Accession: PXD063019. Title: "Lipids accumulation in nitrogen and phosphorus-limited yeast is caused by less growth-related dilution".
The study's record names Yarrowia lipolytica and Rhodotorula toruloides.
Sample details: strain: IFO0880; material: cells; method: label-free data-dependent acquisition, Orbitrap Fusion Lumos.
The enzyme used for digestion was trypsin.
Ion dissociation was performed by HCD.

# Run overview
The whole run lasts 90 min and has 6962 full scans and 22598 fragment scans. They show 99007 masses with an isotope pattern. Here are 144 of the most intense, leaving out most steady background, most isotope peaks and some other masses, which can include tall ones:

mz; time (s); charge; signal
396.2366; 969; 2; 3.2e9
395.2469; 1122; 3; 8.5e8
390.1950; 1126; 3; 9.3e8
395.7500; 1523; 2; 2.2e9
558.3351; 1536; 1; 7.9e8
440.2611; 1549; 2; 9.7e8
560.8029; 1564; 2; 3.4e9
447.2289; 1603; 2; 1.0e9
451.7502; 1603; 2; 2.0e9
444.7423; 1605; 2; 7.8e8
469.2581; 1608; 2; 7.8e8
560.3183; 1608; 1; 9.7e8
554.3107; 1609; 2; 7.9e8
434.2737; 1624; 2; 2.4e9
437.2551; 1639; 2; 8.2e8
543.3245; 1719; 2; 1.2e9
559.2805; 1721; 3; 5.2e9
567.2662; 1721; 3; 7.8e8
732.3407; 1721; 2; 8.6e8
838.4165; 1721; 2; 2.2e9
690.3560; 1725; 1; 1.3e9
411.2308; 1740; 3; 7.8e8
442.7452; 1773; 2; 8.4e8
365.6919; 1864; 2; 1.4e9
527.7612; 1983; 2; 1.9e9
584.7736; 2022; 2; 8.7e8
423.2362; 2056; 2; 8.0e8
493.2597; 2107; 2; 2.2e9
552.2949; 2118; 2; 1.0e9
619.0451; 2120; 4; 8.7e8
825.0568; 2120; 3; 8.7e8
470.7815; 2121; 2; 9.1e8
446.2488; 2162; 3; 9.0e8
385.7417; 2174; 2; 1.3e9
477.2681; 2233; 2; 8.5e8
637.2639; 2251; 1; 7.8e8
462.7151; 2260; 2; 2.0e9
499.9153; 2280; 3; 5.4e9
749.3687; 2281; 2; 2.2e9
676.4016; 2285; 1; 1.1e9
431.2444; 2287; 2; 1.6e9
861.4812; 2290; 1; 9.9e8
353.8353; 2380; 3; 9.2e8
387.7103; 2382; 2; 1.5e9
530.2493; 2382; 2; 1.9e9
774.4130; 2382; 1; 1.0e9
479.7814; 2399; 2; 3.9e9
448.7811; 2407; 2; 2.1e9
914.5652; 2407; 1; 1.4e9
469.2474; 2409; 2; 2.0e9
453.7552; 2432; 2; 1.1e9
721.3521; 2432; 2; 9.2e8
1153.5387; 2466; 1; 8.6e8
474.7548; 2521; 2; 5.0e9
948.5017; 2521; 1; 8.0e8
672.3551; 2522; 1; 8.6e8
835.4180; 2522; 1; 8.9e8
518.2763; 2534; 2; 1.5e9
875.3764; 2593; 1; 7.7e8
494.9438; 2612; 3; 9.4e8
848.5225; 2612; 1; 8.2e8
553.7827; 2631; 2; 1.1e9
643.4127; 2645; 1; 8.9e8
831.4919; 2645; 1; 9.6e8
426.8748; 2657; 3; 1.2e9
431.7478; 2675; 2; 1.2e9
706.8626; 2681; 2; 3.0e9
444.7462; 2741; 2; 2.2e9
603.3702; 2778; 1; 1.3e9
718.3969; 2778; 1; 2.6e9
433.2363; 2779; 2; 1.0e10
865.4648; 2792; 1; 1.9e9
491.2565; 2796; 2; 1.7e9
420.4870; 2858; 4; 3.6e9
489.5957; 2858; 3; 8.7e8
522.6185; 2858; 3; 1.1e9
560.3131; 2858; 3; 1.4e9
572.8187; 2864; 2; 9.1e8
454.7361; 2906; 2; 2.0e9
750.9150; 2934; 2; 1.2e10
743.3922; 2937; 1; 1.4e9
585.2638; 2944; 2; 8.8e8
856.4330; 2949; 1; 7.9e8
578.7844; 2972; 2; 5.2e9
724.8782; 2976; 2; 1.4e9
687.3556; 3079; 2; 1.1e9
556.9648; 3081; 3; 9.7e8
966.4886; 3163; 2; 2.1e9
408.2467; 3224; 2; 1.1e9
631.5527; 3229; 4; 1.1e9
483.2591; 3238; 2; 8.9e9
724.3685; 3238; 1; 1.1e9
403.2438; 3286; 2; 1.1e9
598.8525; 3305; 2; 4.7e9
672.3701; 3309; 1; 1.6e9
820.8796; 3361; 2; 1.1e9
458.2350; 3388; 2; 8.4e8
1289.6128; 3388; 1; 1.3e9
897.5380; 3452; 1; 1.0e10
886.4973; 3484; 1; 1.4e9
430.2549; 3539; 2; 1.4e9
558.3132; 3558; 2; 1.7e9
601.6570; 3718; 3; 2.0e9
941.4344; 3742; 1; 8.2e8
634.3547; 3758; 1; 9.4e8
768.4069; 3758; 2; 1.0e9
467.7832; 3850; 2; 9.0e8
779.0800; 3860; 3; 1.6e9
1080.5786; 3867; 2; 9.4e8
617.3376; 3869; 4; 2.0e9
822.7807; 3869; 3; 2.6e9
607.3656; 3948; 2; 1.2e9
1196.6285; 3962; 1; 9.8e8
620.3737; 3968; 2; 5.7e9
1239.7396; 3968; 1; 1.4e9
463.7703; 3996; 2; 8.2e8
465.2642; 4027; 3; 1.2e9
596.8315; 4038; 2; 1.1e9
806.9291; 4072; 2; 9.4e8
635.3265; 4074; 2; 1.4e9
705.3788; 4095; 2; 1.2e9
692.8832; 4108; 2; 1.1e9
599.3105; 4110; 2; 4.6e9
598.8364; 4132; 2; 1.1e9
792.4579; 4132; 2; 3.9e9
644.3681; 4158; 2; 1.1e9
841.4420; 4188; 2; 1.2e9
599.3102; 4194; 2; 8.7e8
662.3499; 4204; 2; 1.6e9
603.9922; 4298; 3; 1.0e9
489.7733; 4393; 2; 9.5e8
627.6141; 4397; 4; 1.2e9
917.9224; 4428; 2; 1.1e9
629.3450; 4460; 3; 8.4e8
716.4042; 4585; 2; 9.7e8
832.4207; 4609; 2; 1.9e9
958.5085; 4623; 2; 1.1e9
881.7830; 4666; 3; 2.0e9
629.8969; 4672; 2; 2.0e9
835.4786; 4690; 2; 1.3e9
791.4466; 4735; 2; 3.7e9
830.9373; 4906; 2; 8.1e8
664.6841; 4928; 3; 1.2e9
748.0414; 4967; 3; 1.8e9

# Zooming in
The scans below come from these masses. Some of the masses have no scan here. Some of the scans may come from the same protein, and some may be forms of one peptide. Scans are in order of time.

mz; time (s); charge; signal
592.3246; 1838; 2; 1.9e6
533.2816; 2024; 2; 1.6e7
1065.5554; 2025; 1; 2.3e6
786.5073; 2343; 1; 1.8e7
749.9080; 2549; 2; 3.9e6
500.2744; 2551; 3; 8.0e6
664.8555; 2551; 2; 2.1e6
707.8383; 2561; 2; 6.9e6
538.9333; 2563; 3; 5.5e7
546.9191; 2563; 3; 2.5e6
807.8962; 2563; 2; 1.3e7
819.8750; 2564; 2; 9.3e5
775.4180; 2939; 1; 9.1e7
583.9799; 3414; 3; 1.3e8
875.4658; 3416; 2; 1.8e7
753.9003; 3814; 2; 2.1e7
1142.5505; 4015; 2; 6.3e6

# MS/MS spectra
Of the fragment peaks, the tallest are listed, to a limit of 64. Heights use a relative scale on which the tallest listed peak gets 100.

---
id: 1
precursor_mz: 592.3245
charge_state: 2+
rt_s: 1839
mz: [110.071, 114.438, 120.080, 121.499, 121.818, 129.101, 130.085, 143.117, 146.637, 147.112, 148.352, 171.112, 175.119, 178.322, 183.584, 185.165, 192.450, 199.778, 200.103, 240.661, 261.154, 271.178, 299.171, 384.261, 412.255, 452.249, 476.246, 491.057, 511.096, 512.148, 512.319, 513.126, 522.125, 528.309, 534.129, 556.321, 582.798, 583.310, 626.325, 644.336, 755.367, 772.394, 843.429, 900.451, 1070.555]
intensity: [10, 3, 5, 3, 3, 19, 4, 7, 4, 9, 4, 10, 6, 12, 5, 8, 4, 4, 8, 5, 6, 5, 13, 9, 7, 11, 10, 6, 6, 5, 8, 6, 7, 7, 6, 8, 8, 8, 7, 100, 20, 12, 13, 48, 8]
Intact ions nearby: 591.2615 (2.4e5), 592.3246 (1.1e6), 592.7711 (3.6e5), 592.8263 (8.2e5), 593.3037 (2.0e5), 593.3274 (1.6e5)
Interpreted peaks: y1-18 (129.101) | y1-17 (130.085) | a2 (143.117) | y1 (147.112) | b2 (171.112) | int(AQ) (200.103) | y2 (261.154) | int(GLGA) (299.171) | a5 (384.261) | b5 (412.255) | y4 (476.246) | parent-18^2 (583.310) | y6-18 (626.325) | y6 (644.336) | y7-17 (755.367) | y7 (772.394) | y8 (843.429) | y9 (900.451) | y11 (1070.555)
Top hit: LGLGAQPASQNK (0.99)
Protein: Proteophosphoglycan 5 (AAT19DRAFT_10335, A0A2T0A0E3)

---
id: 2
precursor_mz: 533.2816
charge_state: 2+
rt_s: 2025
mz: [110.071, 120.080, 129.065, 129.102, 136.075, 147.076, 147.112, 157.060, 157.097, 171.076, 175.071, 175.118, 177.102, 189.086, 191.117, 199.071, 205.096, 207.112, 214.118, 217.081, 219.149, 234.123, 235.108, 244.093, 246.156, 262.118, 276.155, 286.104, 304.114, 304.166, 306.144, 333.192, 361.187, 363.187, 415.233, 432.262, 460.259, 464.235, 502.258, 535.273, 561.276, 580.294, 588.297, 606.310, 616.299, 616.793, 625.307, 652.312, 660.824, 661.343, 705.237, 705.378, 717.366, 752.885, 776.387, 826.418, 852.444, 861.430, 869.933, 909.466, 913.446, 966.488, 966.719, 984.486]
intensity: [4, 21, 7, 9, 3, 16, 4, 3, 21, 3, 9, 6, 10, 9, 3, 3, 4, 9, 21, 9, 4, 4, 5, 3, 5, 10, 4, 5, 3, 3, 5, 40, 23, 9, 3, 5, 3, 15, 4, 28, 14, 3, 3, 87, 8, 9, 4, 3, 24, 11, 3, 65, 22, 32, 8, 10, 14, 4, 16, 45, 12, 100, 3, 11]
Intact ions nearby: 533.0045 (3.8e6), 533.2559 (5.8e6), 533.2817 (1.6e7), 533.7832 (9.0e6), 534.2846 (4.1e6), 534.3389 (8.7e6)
Interpreted peaks: immonium F (120.080) | a2 (129.102) | y1 (147.112) | b2 (157.097) | int(TS-18) (171.076) | int(GF-28) (177.102) | int(TS) (189.086) | int(SE-18) (199.071) | int(GF) (205.096) | b3 (214.118) | int(SE) (217.081) | int(GGF) (262.118) | y2 (276.155) | int(GFV) (304.166) | a4 (333.192) | b4 (361.187) | y3 (363.187) | a5 (432.262) | b5 (460.259) | y4 (464.235) | y5 (535.273) | y6-18 (588.297) | y6 (606.310) | y7 (705.378) | y8 (852.444) | y9 (909.466) | y10 (966.488)
Top hit: VGGFVAATSEK (0.99)
Protein: Pre-mRNA-splicing factor SYF1 (FGENESH: predicted gene_4.98, A0A0K3CGZ9)

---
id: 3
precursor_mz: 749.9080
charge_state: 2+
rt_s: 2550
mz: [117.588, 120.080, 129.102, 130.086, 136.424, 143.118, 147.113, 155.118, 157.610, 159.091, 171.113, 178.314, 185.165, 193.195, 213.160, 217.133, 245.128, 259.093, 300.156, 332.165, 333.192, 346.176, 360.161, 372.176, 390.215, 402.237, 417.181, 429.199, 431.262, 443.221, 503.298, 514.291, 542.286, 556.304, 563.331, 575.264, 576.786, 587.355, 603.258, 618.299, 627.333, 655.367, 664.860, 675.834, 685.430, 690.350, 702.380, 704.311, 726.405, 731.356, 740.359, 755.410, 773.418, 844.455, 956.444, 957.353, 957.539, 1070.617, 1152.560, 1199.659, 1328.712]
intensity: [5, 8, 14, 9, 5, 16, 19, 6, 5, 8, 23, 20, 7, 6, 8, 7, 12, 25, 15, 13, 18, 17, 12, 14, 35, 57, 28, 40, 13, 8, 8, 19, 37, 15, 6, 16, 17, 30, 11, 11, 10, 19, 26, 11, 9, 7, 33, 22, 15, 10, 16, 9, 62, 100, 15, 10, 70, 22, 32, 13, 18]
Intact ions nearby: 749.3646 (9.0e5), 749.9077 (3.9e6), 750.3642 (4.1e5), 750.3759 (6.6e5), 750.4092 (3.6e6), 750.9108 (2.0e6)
Interpreted peaks: y1-18 (129.102) | y1-17 (130.086) | a2 (143.118) | y1 (147.113) | b2 (171.113) | int(EE) (259.093) | b3 (300.156) | int(EEL) (372.176) | y4 (402.237) | b4 (429.199) | a5 (514.291) | b5 (542.286) | y6 (587.355) | b6 (655.367) | y13^2 (664.860) | y7 (702.380) | b7 (726.405) | y8-18 (755.410) | y8 (773.418) | y9 (844.455) | y10 (957.539) | y11 (1070.617) | y12 (1199.659) | y13 (1328.712)
Top hit: AVEELLAADGKPTGK (0.99)
Protein: Imidazole glycerol phosphate synthase hisHF (FGENESH: predicted gene_1.639, A0A0K3C7J2)

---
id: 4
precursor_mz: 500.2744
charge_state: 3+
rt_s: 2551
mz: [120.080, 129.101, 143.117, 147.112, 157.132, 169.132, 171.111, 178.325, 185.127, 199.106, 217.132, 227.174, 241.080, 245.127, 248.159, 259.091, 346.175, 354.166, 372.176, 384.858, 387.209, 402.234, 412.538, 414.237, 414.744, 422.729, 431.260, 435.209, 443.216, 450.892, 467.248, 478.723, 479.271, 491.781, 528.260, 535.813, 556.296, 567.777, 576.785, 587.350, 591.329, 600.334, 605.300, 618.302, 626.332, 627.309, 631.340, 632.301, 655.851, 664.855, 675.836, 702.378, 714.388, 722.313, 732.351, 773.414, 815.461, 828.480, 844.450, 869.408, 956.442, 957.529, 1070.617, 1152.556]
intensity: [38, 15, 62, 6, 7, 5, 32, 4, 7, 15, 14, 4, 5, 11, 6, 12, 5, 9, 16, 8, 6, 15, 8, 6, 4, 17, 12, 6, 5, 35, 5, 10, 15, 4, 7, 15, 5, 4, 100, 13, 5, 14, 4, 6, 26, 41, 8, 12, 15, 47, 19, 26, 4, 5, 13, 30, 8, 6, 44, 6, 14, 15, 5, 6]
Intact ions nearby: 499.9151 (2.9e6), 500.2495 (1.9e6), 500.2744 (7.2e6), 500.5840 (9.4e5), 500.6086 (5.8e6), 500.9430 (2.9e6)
The same neutral mass as scan 3, in a different charge state and at about the same time. Shared peaks include that scan's y4, y6, y7, y8, y9, y10, y11 and y13^2.
Interpreted peaks: y1-18 (129.101) | a2 (143.117) | y1 (147.112) | int(LA-28) (157.132) | b2 (171.111) | int(LA) (185.127) | int(PT) (199.106) | int(LL) (227.174) | int(EE-18) (241.080) | int(EE) (259.091) | int(EEL-18) (354.166) | int(EEL) (372.176) | y8^2 (387.209) | y4 (402.234) | y9^2 (422.729) | y10^2 (479.271) | y11^2 (535.813) | y6 (587.350) | y12-18^2 (591.329) | y12^2 (600.334) | y13-18^2 (655.851) | y13^2 (664.855) | y7 (702.378) | y14^2 (714.388) | y8 (773.414) | y9 (844.450) | y10 (957.529) | y11 (1070.617)
Top hit: AVEELLAADGKPTGK (0.99)
Protein: Imidazole glycerol phosphate synthase hisHF (FGENESH: predicted gene_1.639, A0A0K3C7J2)

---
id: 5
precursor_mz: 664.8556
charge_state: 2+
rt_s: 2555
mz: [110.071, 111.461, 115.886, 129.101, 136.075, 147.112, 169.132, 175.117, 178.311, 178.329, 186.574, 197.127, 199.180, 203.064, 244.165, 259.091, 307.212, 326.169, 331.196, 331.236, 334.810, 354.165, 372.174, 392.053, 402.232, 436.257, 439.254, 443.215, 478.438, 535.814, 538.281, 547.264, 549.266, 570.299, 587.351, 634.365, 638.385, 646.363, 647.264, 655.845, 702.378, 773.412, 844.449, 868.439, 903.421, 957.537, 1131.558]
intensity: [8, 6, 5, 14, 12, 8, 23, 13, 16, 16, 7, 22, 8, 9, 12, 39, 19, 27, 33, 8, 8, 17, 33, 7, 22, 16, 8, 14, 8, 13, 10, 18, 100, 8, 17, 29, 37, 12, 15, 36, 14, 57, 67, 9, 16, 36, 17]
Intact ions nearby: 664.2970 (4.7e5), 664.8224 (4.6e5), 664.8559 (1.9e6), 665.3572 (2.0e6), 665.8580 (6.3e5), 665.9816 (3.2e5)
Relative to scan 4, the neutral mass is about 170.10 Da lighter. The two peak together, so the shorter may have broken off the longer in the ion source. The peaks in common include that scan's y1, y4, y6, y7, y8, y9, y10 and y11^2.
Interpreted peaks: y1-18 (129.101) | y1 (147.112) | b2 (259.091) | b3-18 (354.165) | b3 (372.174) | y4 (402.232) | y11^2 (535.814) | b5-18 (538.281) | y6 (587.351) | parent-18^2 (655.845) | y7 (702.378) | y8 (773.412) | y9 (844.449) | y10 (957.537)
Top hit: EELLAADGKPTGK (0.99)
Protein: Imidazole glycerol phosphate synthase hisHF (FGENESH: predicted gene_1.639, A0A0K3C7J2)

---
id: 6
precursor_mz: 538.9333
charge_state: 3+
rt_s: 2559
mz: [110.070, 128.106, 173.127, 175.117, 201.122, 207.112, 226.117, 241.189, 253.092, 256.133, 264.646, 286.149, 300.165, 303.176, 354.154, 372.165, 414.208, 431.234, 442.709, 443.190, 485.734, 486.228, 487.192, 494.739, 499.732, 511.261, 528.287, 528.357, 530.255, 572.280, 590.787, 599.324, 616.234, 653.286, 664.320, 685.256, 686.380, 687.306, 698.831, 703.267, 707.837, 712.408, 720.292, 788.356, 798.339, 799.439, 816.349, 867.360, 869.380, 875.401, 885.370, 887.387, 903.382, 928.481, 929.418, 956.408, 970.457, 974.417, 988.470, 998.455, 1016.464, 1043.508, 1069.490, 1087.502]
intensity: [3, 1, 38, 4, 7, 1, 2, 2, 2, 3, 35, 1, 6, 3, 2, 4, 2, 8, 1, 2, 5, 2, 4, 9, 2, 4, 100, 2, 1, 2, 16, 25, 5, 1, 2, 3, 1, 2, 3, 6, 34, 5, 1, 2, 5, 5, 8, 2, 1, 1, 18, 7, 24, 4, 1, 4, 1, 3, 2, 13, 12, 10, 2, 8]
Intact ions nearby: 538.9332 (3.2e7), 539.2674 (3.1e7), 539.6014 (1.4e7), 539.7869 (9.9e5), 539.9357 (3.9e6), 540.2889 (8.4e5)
Interpreted peaks: immonium H (110.070) | a2 (173.127) | y1 (175.117) | b2 (201.122) | int(PQ) (226.117) | int(HD) (253.092) | y4-17^2 (256.133) | y4^2 (264.646) | y2-17 (286.149) | y5^2 (300.165) | y2 (303.176) | int(SFH-18) (354.154) | int(SFH) (372.165) | y3-17 (414.208) | y3 (431.234) | b8-18^2 (443.190) | int(SFHD) (487.192) | b9-18^2 (499.732) | y4-17 (511.261) | y4 (528.287) | b5 (572.280) | y10^2 (590.787) | y5 (599.324) | y11^2 (664.320) | b6 (687.306) | y12-18^2 (698.831) | y12^2 (707.837) | y6 (712.408) | a7 (788.356) | b7-18 (798.339) | y7 (799.439) | b7 (816.349) | b8-18 (885.370) | b8 (903.382) | y8 (928.481) | a9 (988.470) | b9-18 (998.455) | b9 (1016.464) | y9 (1043.508) | b10-18 (1069.490) | b10 (1087.502)
Top hit: SISFHDESLAPQQR (0.99)
Protein: Pre-mRNA-splicing factor SYF1 (FGENESH: predicted gene_4.98, A0A0K3CGZ9)

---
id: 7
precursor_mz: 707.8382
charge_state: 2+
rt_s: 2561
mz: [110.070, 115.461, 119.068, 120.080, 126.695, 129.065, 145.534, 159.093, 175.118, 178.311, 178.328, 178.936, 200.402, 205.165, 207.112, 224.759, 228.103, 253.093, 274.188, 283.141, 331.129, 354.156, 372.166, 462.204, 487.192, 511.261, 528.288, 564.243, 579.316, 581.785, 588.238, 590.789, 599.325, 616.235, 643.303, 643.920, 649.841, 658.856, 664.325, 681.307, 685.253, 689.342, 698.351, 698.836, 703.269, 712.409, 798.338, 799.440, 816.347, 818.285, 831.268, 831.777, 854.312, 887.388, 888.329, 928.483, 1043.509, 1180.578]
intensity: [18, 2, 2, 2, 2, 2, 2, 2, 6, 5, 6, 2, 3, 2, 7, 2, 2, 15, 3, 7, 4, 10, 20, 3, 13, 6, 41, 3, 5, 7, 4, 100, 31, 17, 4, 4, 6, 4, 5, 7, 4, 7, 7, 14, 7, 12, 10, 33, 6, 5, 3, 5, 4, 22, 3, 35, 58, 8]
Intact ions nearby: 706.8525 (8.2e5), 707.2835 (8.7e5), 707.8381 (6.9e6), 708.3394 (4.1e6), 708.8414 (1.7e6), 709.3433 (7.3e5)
Relative to scan 6, the neutral mass is about 200.12 Da lighter. Shared peaks include scan 6's y4, y5, y6, y7, y8, y9, y10^2 and y11^2. Moved by the same mass: scan 6's b5 to 372.166 (b3 here), b6 to 487.192 (b4 here), b7 to 616.235 (b5 here), b8 to 703.269 (b6 here), b9 to 816.347 (b7 here).
Interpreted peaks: immonium H (110.070) | immonium F (120.080) | y1 (175.118) | a2 (207.112) | int(HD) (253.093) | b3-18 (354.156) | b3 (372.166) | b4 (487.192) | y4-17 (511.261) | y4 (528.288) | y10-18^2 (581.785) | a5 (588.238) | y10^2 (590.789) | y5 (599.325) | b5 (616.235) | y11^2 (664.325) | b6-18 (685.253) | parent-18^2 (698.836) | b6 (703.269) | y6 (712.409) | b7-18 (798.338) | y7 (799.440) | b7 (816.347) | b8 (887.388) | y8 (928.483) | y9 (1043.509) | y10 (1180.578)
Top hit: SFHDESLAPQQR (0.99)
Protein: Pre-mRNA-splicing factor SYF1 (FGENESH: predicted gene_4.98, A0A0K3CGZ9)

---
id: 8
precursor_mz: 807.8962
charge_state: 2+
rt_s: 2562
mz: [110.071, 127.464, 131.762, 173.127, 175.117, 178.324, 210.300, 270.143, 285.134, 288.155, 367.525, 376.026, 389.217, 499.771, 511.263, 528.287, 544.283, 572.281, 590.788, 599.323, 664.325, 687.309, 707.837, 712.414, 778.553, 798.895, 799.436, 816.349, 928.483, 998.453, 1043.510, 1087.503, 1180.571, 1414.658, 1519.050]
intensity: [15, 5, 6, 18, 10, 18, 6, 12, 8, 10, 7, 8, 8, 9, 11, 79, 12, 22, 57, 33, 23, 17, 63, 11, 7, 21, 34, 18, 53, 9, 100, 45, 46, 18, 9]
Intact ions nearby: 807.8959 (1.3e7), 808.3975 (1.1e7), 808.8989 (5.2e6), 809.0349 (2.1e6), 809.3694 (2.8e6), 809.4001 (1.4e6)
Same neutral mass as scan 6, in a different charge state and at about the same time. Shared peaks include scan 6's y5, y6, y7, y8, y9, y10^2, y11^2 and y12^2.
Interpreted peaks: immonium H (110.071) | a2 (173.127) | y1 (175.117) | b3-18 (270.143) | int(FH) (285.134) | b3 (288.155) | y4-17 (511.263) | y4 (528.287) | a5 (544.283) | b5 (572.281) | y10^2 (590.788) | y5 (599.323) | y11^2 (664.325) | b6 (687.309) | y12^2 (707.837) | y6 (712.414) | parent-18^2 (798.895) | y7 (799.436) | b7 (816.349) | y8 (928.483) | b9-18 (998.453) | y9 (1043.510) | b10 (1087.503) | y10 (1180.571) | y12 (1414.658)
Top hit: SISFHDESLAPQQR (0.99)
Protein: Pre-mRNA-splicing factor SYF1 (FGENESH: predicted gene_4.98, A0A0K3CGZ9)

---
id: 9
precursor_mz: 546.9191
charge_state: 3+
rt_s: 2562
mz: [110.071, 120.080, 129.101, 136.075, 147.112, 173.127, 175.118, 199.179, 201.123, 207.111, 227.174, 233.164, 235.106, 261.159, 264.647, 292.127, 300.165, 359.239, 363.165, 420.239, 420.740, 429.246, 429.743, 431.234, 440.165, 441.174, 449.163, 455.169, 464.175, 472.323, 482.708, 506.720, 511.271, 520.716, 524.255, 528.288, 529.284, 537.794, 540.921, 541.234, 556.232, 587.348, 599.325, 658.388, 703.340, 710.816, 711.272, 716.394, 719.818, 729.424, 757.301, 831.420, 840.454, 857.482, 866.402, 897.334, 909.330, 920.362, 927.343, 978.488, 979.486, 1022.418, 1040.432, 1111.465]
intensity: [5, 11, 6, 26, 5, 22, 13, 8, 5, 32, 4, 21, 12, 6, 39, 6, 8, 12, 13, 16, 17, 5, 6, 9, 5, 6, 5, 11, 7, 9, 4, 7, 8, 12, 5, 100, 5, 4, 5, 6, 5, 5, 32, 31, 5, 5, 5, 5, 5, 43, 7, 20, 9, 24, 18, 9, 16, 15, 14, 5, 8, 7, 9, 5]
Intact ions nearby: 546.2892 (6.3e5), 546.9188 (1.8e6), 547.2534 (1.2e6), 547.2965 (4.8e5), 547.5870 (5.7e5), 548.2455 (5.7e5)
Compared with scan 6, the neutral mass is about 23.96 Da heavier. Shared peaks include that scan's b2, y1, y3, y4, y4^2, y5 and y5^2. Moved by the same mass, divided by the ion's charge: that scan's b6 to 711.272, b8 to 927.343, b9 to 1040.432, b10 to 1111.465, y12^2 to 719.818.
Interpreted peaks: immonium H (110.071) | immonium F (120.080) | a2 (173.127) | y1 (175.118) | b2 (201.123) | int(SF-28) (207.111) | int(SF) (235.106) | y4^2 (264.647) | y5^2 (300.165) | y3 (431.234) | b8-18^2 (455.169) | b8^2 (464.175) | y4-17 (511.271) | b9^2 (520.716) | y4 (528.288) | parent-18^3 (540.921) | parent-17^3 (541.234) | b10^2 (556.232) | y5 (599.325) | y12-18^2 (710.816) | b6 (711.272) | y12^2 (719.818) | b8-18 (909.330) | b8 (927.343) | b9-18 (1022.418) | b9 (1040.432) | b10 (1111.465)
Top hit: SISFHDESLAPQQR + an aluminium ion in place of three protons (+23.958 Da) (site open) (0.90)
Protein: Pre-mRNA-splicing factor SYF1 (FGENESH: predicted gene_4.98, A0A0K3CGZ9)

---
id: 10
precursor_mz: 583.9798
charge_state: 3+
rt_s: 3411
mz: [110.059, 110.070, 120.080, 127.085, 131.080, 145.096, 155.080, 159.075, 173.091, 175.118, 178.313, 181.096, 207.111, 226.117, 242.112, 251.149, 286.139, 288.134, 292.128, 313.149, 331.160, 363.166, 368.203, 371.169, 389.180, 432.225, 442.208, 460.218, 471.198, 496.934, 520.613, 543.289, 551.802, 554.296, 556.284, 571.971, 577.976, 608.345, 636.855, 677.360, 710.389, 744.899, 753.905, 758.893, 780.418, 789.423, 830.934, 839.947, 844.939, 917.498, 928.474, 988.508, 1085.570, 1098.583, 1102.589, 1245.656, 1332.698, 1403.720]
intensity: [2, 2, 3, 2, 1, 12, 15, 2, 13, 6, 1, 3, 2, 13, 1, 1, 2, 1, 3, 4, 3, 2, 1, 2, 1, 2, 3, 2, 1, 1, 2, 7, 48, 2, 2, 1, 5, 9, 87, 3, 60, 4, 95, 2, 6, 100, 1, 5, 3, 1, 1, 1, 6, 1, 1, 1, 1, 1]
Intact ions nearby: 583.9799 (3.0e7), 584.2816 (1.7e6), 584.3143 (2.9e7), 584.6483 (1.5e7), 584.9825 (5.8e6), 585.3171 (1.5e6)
Interpreted peaks: immonium F (120.080) | int(AS-28) (131.080) | a2 (145.096) | b2-18 (155.080) | int(AS) (159.075) | b2 (173.091) | y1 (175.118) | b3-18 (226.117) | int(SFG) (292.128) | b4-18 (313.149) | b4 (331.160) | int(ASFG) (363.166) | b5-18 (460.218) | y9-17^2 (543.289) | y9^2 (551.802) | parent-18^3 (577.976) | y10^2 (608.345) | y11^2 (636.855) | y5 (677.360) | y12^2 (710.389) | y13-18^2 (744.899) | y13^2 (753.905) | y14-18^2 (780.418) | y14^2 (789.423) | y15-18^2 (830.934) | y15^2 (839.947) | y9-17 (1085.570) | y9 (1102.589)
Top hit: ATASFGLPATRPIYER (0.99)
Protein: Pre-mRNA-splicing factor SYF1 (FGENESH: predicted gene_4.98, A0A0K3CGZ9)

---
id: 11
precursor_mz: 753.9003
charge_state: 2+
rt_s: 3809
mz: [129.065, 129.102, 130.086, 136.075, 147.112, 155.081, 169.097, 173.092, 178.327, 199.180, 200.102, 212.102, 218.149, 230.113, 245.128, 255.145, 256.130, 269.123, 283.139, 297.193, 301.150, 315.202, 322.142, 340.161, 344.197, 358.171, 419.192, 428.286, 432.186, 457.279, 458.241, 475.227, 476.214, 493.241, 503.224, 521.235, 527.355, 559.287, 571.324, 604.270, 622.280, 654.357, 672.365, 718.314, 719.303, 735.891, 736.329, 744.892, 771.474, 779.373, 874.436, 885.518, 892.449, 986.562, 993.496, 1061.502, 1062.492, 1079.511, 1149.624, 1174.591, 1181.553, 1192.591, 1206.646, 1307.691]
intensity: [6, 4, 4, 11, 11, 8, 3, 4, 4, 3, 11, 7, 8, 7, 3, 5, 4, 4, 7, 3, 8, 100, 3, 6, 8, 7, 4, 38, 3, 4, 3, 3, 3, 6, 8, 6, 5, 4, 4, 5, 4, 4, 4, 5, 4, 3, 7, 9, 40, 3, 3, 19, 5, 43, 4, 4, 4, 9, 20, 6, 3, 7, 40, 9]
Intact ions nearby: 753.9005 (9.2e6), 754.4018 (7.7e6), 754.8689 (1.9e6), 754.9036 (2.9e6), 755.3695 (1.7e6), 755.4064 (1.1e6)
Interpreted peaks: b2 (129.065) | y1-18 (129.102) | y1-17 (130.086) | immonium Y (136.075) | y1 (147.112) | int(AT-18) (155.081) | int(PA) (169.097) | int(AT) (173.092) | b3 (200.102) | int(NP) (212.102) | y2 (218.149) | int(GAT) (230.113) | int(PF) (245.128) | b4-18 (283.139) | y3-18 (297.193) | b4 (301.150) | y3 (315.202) | b5-18 (340.161) | int(PFV) (344.197) | b5 (358.171) | y4 (428.286) | int(PFVI) (457.279) | int(NPFV) (458.241) | int(YTNP) (476.214) | a6 (493.241) | b6-18 (503.224) | b6 (521.235) | y5 (527.355) | b7-18 (604.270) | b7 (622.280) | y12^2 (654.357) | b8-18 (718.314) | b8-17 (719.303) | b8 (736.329) | parent-18^2 (744.892) | y7 (771.474) | y8 (885.518) | y9 (986.562) | b11-18 (1061.502) | b11-17 (1062.492) | b11 (1079.511) | y10 (1149.624) | b12-18 (1174.591) | b12 (1192.591) | y11 (1206.646) | y12 (1307.691)
Top hit: AGATGYTNPFVIPAK (0.99)
Protein: Proteophosphoglycan 5 (AAT19DRAFT_10335, A0A2T0A0E3)

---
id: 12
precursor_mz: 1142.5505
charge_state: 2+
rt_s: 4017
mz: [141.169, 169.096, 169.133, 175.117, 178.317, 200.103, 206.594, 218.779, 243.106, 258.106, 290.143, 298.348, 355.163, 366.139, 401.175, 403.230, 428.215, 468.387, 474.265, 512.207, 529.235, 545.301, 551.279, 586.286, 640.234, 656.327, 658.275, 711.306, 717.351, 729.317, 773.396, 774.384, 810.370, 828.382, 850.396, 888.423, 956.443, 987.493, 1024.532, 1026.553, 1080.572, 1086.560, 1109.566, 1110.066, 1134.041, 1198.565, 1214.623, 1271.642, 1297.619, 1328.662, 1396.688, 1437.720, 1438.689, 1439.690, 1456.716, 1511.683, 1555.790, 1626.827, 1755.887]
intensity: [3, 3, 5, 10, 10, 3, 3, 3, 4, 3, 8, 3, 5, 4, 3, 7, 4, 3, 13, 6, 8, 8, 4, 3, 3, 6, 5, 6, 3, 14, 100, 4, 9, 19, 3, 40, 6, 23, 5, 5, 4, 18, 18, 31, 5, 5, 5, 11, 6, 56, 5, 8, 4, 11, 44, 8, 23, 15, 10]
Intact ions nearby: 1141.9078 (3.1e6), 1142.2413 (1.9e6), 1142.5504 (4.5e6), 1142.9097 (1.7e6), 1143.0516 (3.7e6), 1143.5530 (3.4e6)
Interpreted peaks: y1 (175.117) | int(AQ) (200.103) | b3 (243.106) | int(QE) (258.106) | y2 (290.143) | b5 (401.175) | y3 (403.230) | int(QEAV) (428.215) | y4 (474.265) | b6-17 (512.207) | b6 (529.235) | y5 (545.301) | y13-17^2 (656.327) | b7 (658.275) | b8-18 (711.306) | b8 (729.317) | y7 (773.396) | b9-18 (810.370) | b9 (828.382) | y8 (888.423) | b10 (956.443) | y9 (987.493) | y10 (1086.560) | parent-17^2 (1134.041) | y11 (1214.623) | y12 (1271.642) | b14 (1297.619) | y13 (1328.662) | b15 (1396.688) | y14-18 (1438.689) | y14-17 (1439.690) | y14 (1456.716) | b16 (1511.683) | y15 (1555.790) | y16 (1626.827) | y17 (1755.887)
Top hit: GGQSAQEAVQGGQVVDPMAALDR (0.99)
Protein: Pre-mRNA-splicing factor SYF1 (FGENESH: predicted gene_4.98, A0A0K3CGZ9)

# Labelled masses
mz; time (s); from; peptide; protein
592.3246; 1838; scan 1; LGLGAQPASQNK; Proteophosphoglycan 5 (A0A2T0A0E3)
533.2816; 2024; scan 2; VGGFVAATSEK; Pre-mRNA-splicing factor SYF1 (A0A0K3CGZ9)
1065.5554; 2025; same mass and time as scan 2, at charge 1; VGGFVAATSEK; Pre-mRNA-splicing factor SYF1 (A0A0K3CGZ9)
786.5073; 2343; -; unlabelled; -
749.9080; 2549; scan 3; AVEELLAADGKPTGK; Imidazole glycerol phosphate synthase hisHF (A0A0K3C7J2)
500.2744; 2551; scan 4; AVEELLAADGKPTGK; Imidazole glycerol phosphate synthase hisHF (A0A0K3C7J2)
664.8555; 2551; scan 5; EELLAADGKPTGK; Imidazole glycerol phosphate synthase hisHF (A0A0K3C7J2)
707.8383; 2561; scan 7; SFHDESLAPQQR; Pre-mRNA-splicing factor SYF1 (A0A0K3CGZ9)
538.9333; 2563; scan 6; SISFHDESLAPQQR; Pre-mRNA-splicing factor SYF1 (A0A0K3CGZ9)
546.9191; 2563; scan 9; SISFHDESLAPQQR and an aluminium ion in place of three protons (+23.958 Da), position not fixed by the fragments; Pre-mRNA-splicing factor SYF1 (A0A0K3CGZ9)
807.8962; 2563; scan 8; SISFHDESLAPQQR; Pre-mRNA-splicing factor SYF1 (A0A0K3CGZ9)
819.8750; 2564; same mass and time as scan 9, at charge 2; SISFHDESLAPQQR, carrying an aluminium ion in place of three protons (+23.958 Da) at an undetermined site; Pre-mRNA-splicing factor SYF1 (A0A0K3CGZ9)
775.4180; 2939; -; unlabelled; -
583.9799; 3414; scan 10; ATASFGLPATRPIYER; Pre-mRNA-splicing factor SYF1 (A0A0K3CGZ9)
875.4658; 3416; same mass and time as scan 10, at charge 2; ATASFGLPATRPIYER; Pre-mRNA-splicing factor SYF1 (A0A0K3CGZ9)
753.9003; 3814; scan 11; AGATGYTNPFVIPAK; Proteophosphoglycan 5 (A0A2T0A0E3)
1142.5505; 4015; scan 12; GGQSAQEAVQGGQVVDPMAALDR; Pre-mRNA-splicing factor SYF1 (A0A0K3CGZ9)

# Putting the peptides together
- Scans 1 and 11: 2 peptides of Proteophosphoglycan 5 (AAT19DRAFT_10335, A0A2T0A0E3). These scans cover residues 83-94 and 157-171 of its 964 residues.
- Scans 2, 6, 7, 8, 9, 10 and 12: 5 peptides of Pre-mRNA-splicing factor SYF1 (FGENESH: predicted gene_4.98, A0A0K3CGZ9). These scans cover residues 655-668, 828-843, 940-962 and 970-980 of its 1017 residues.
- Scans 3, 4 and 5: 2 peptides of Imidazole glycerol phosphate synthase hisHF (FGENESH: predicted gene_1.639, A0A0K3C7J2). These scans cover residues 423-437 of its 620 residues.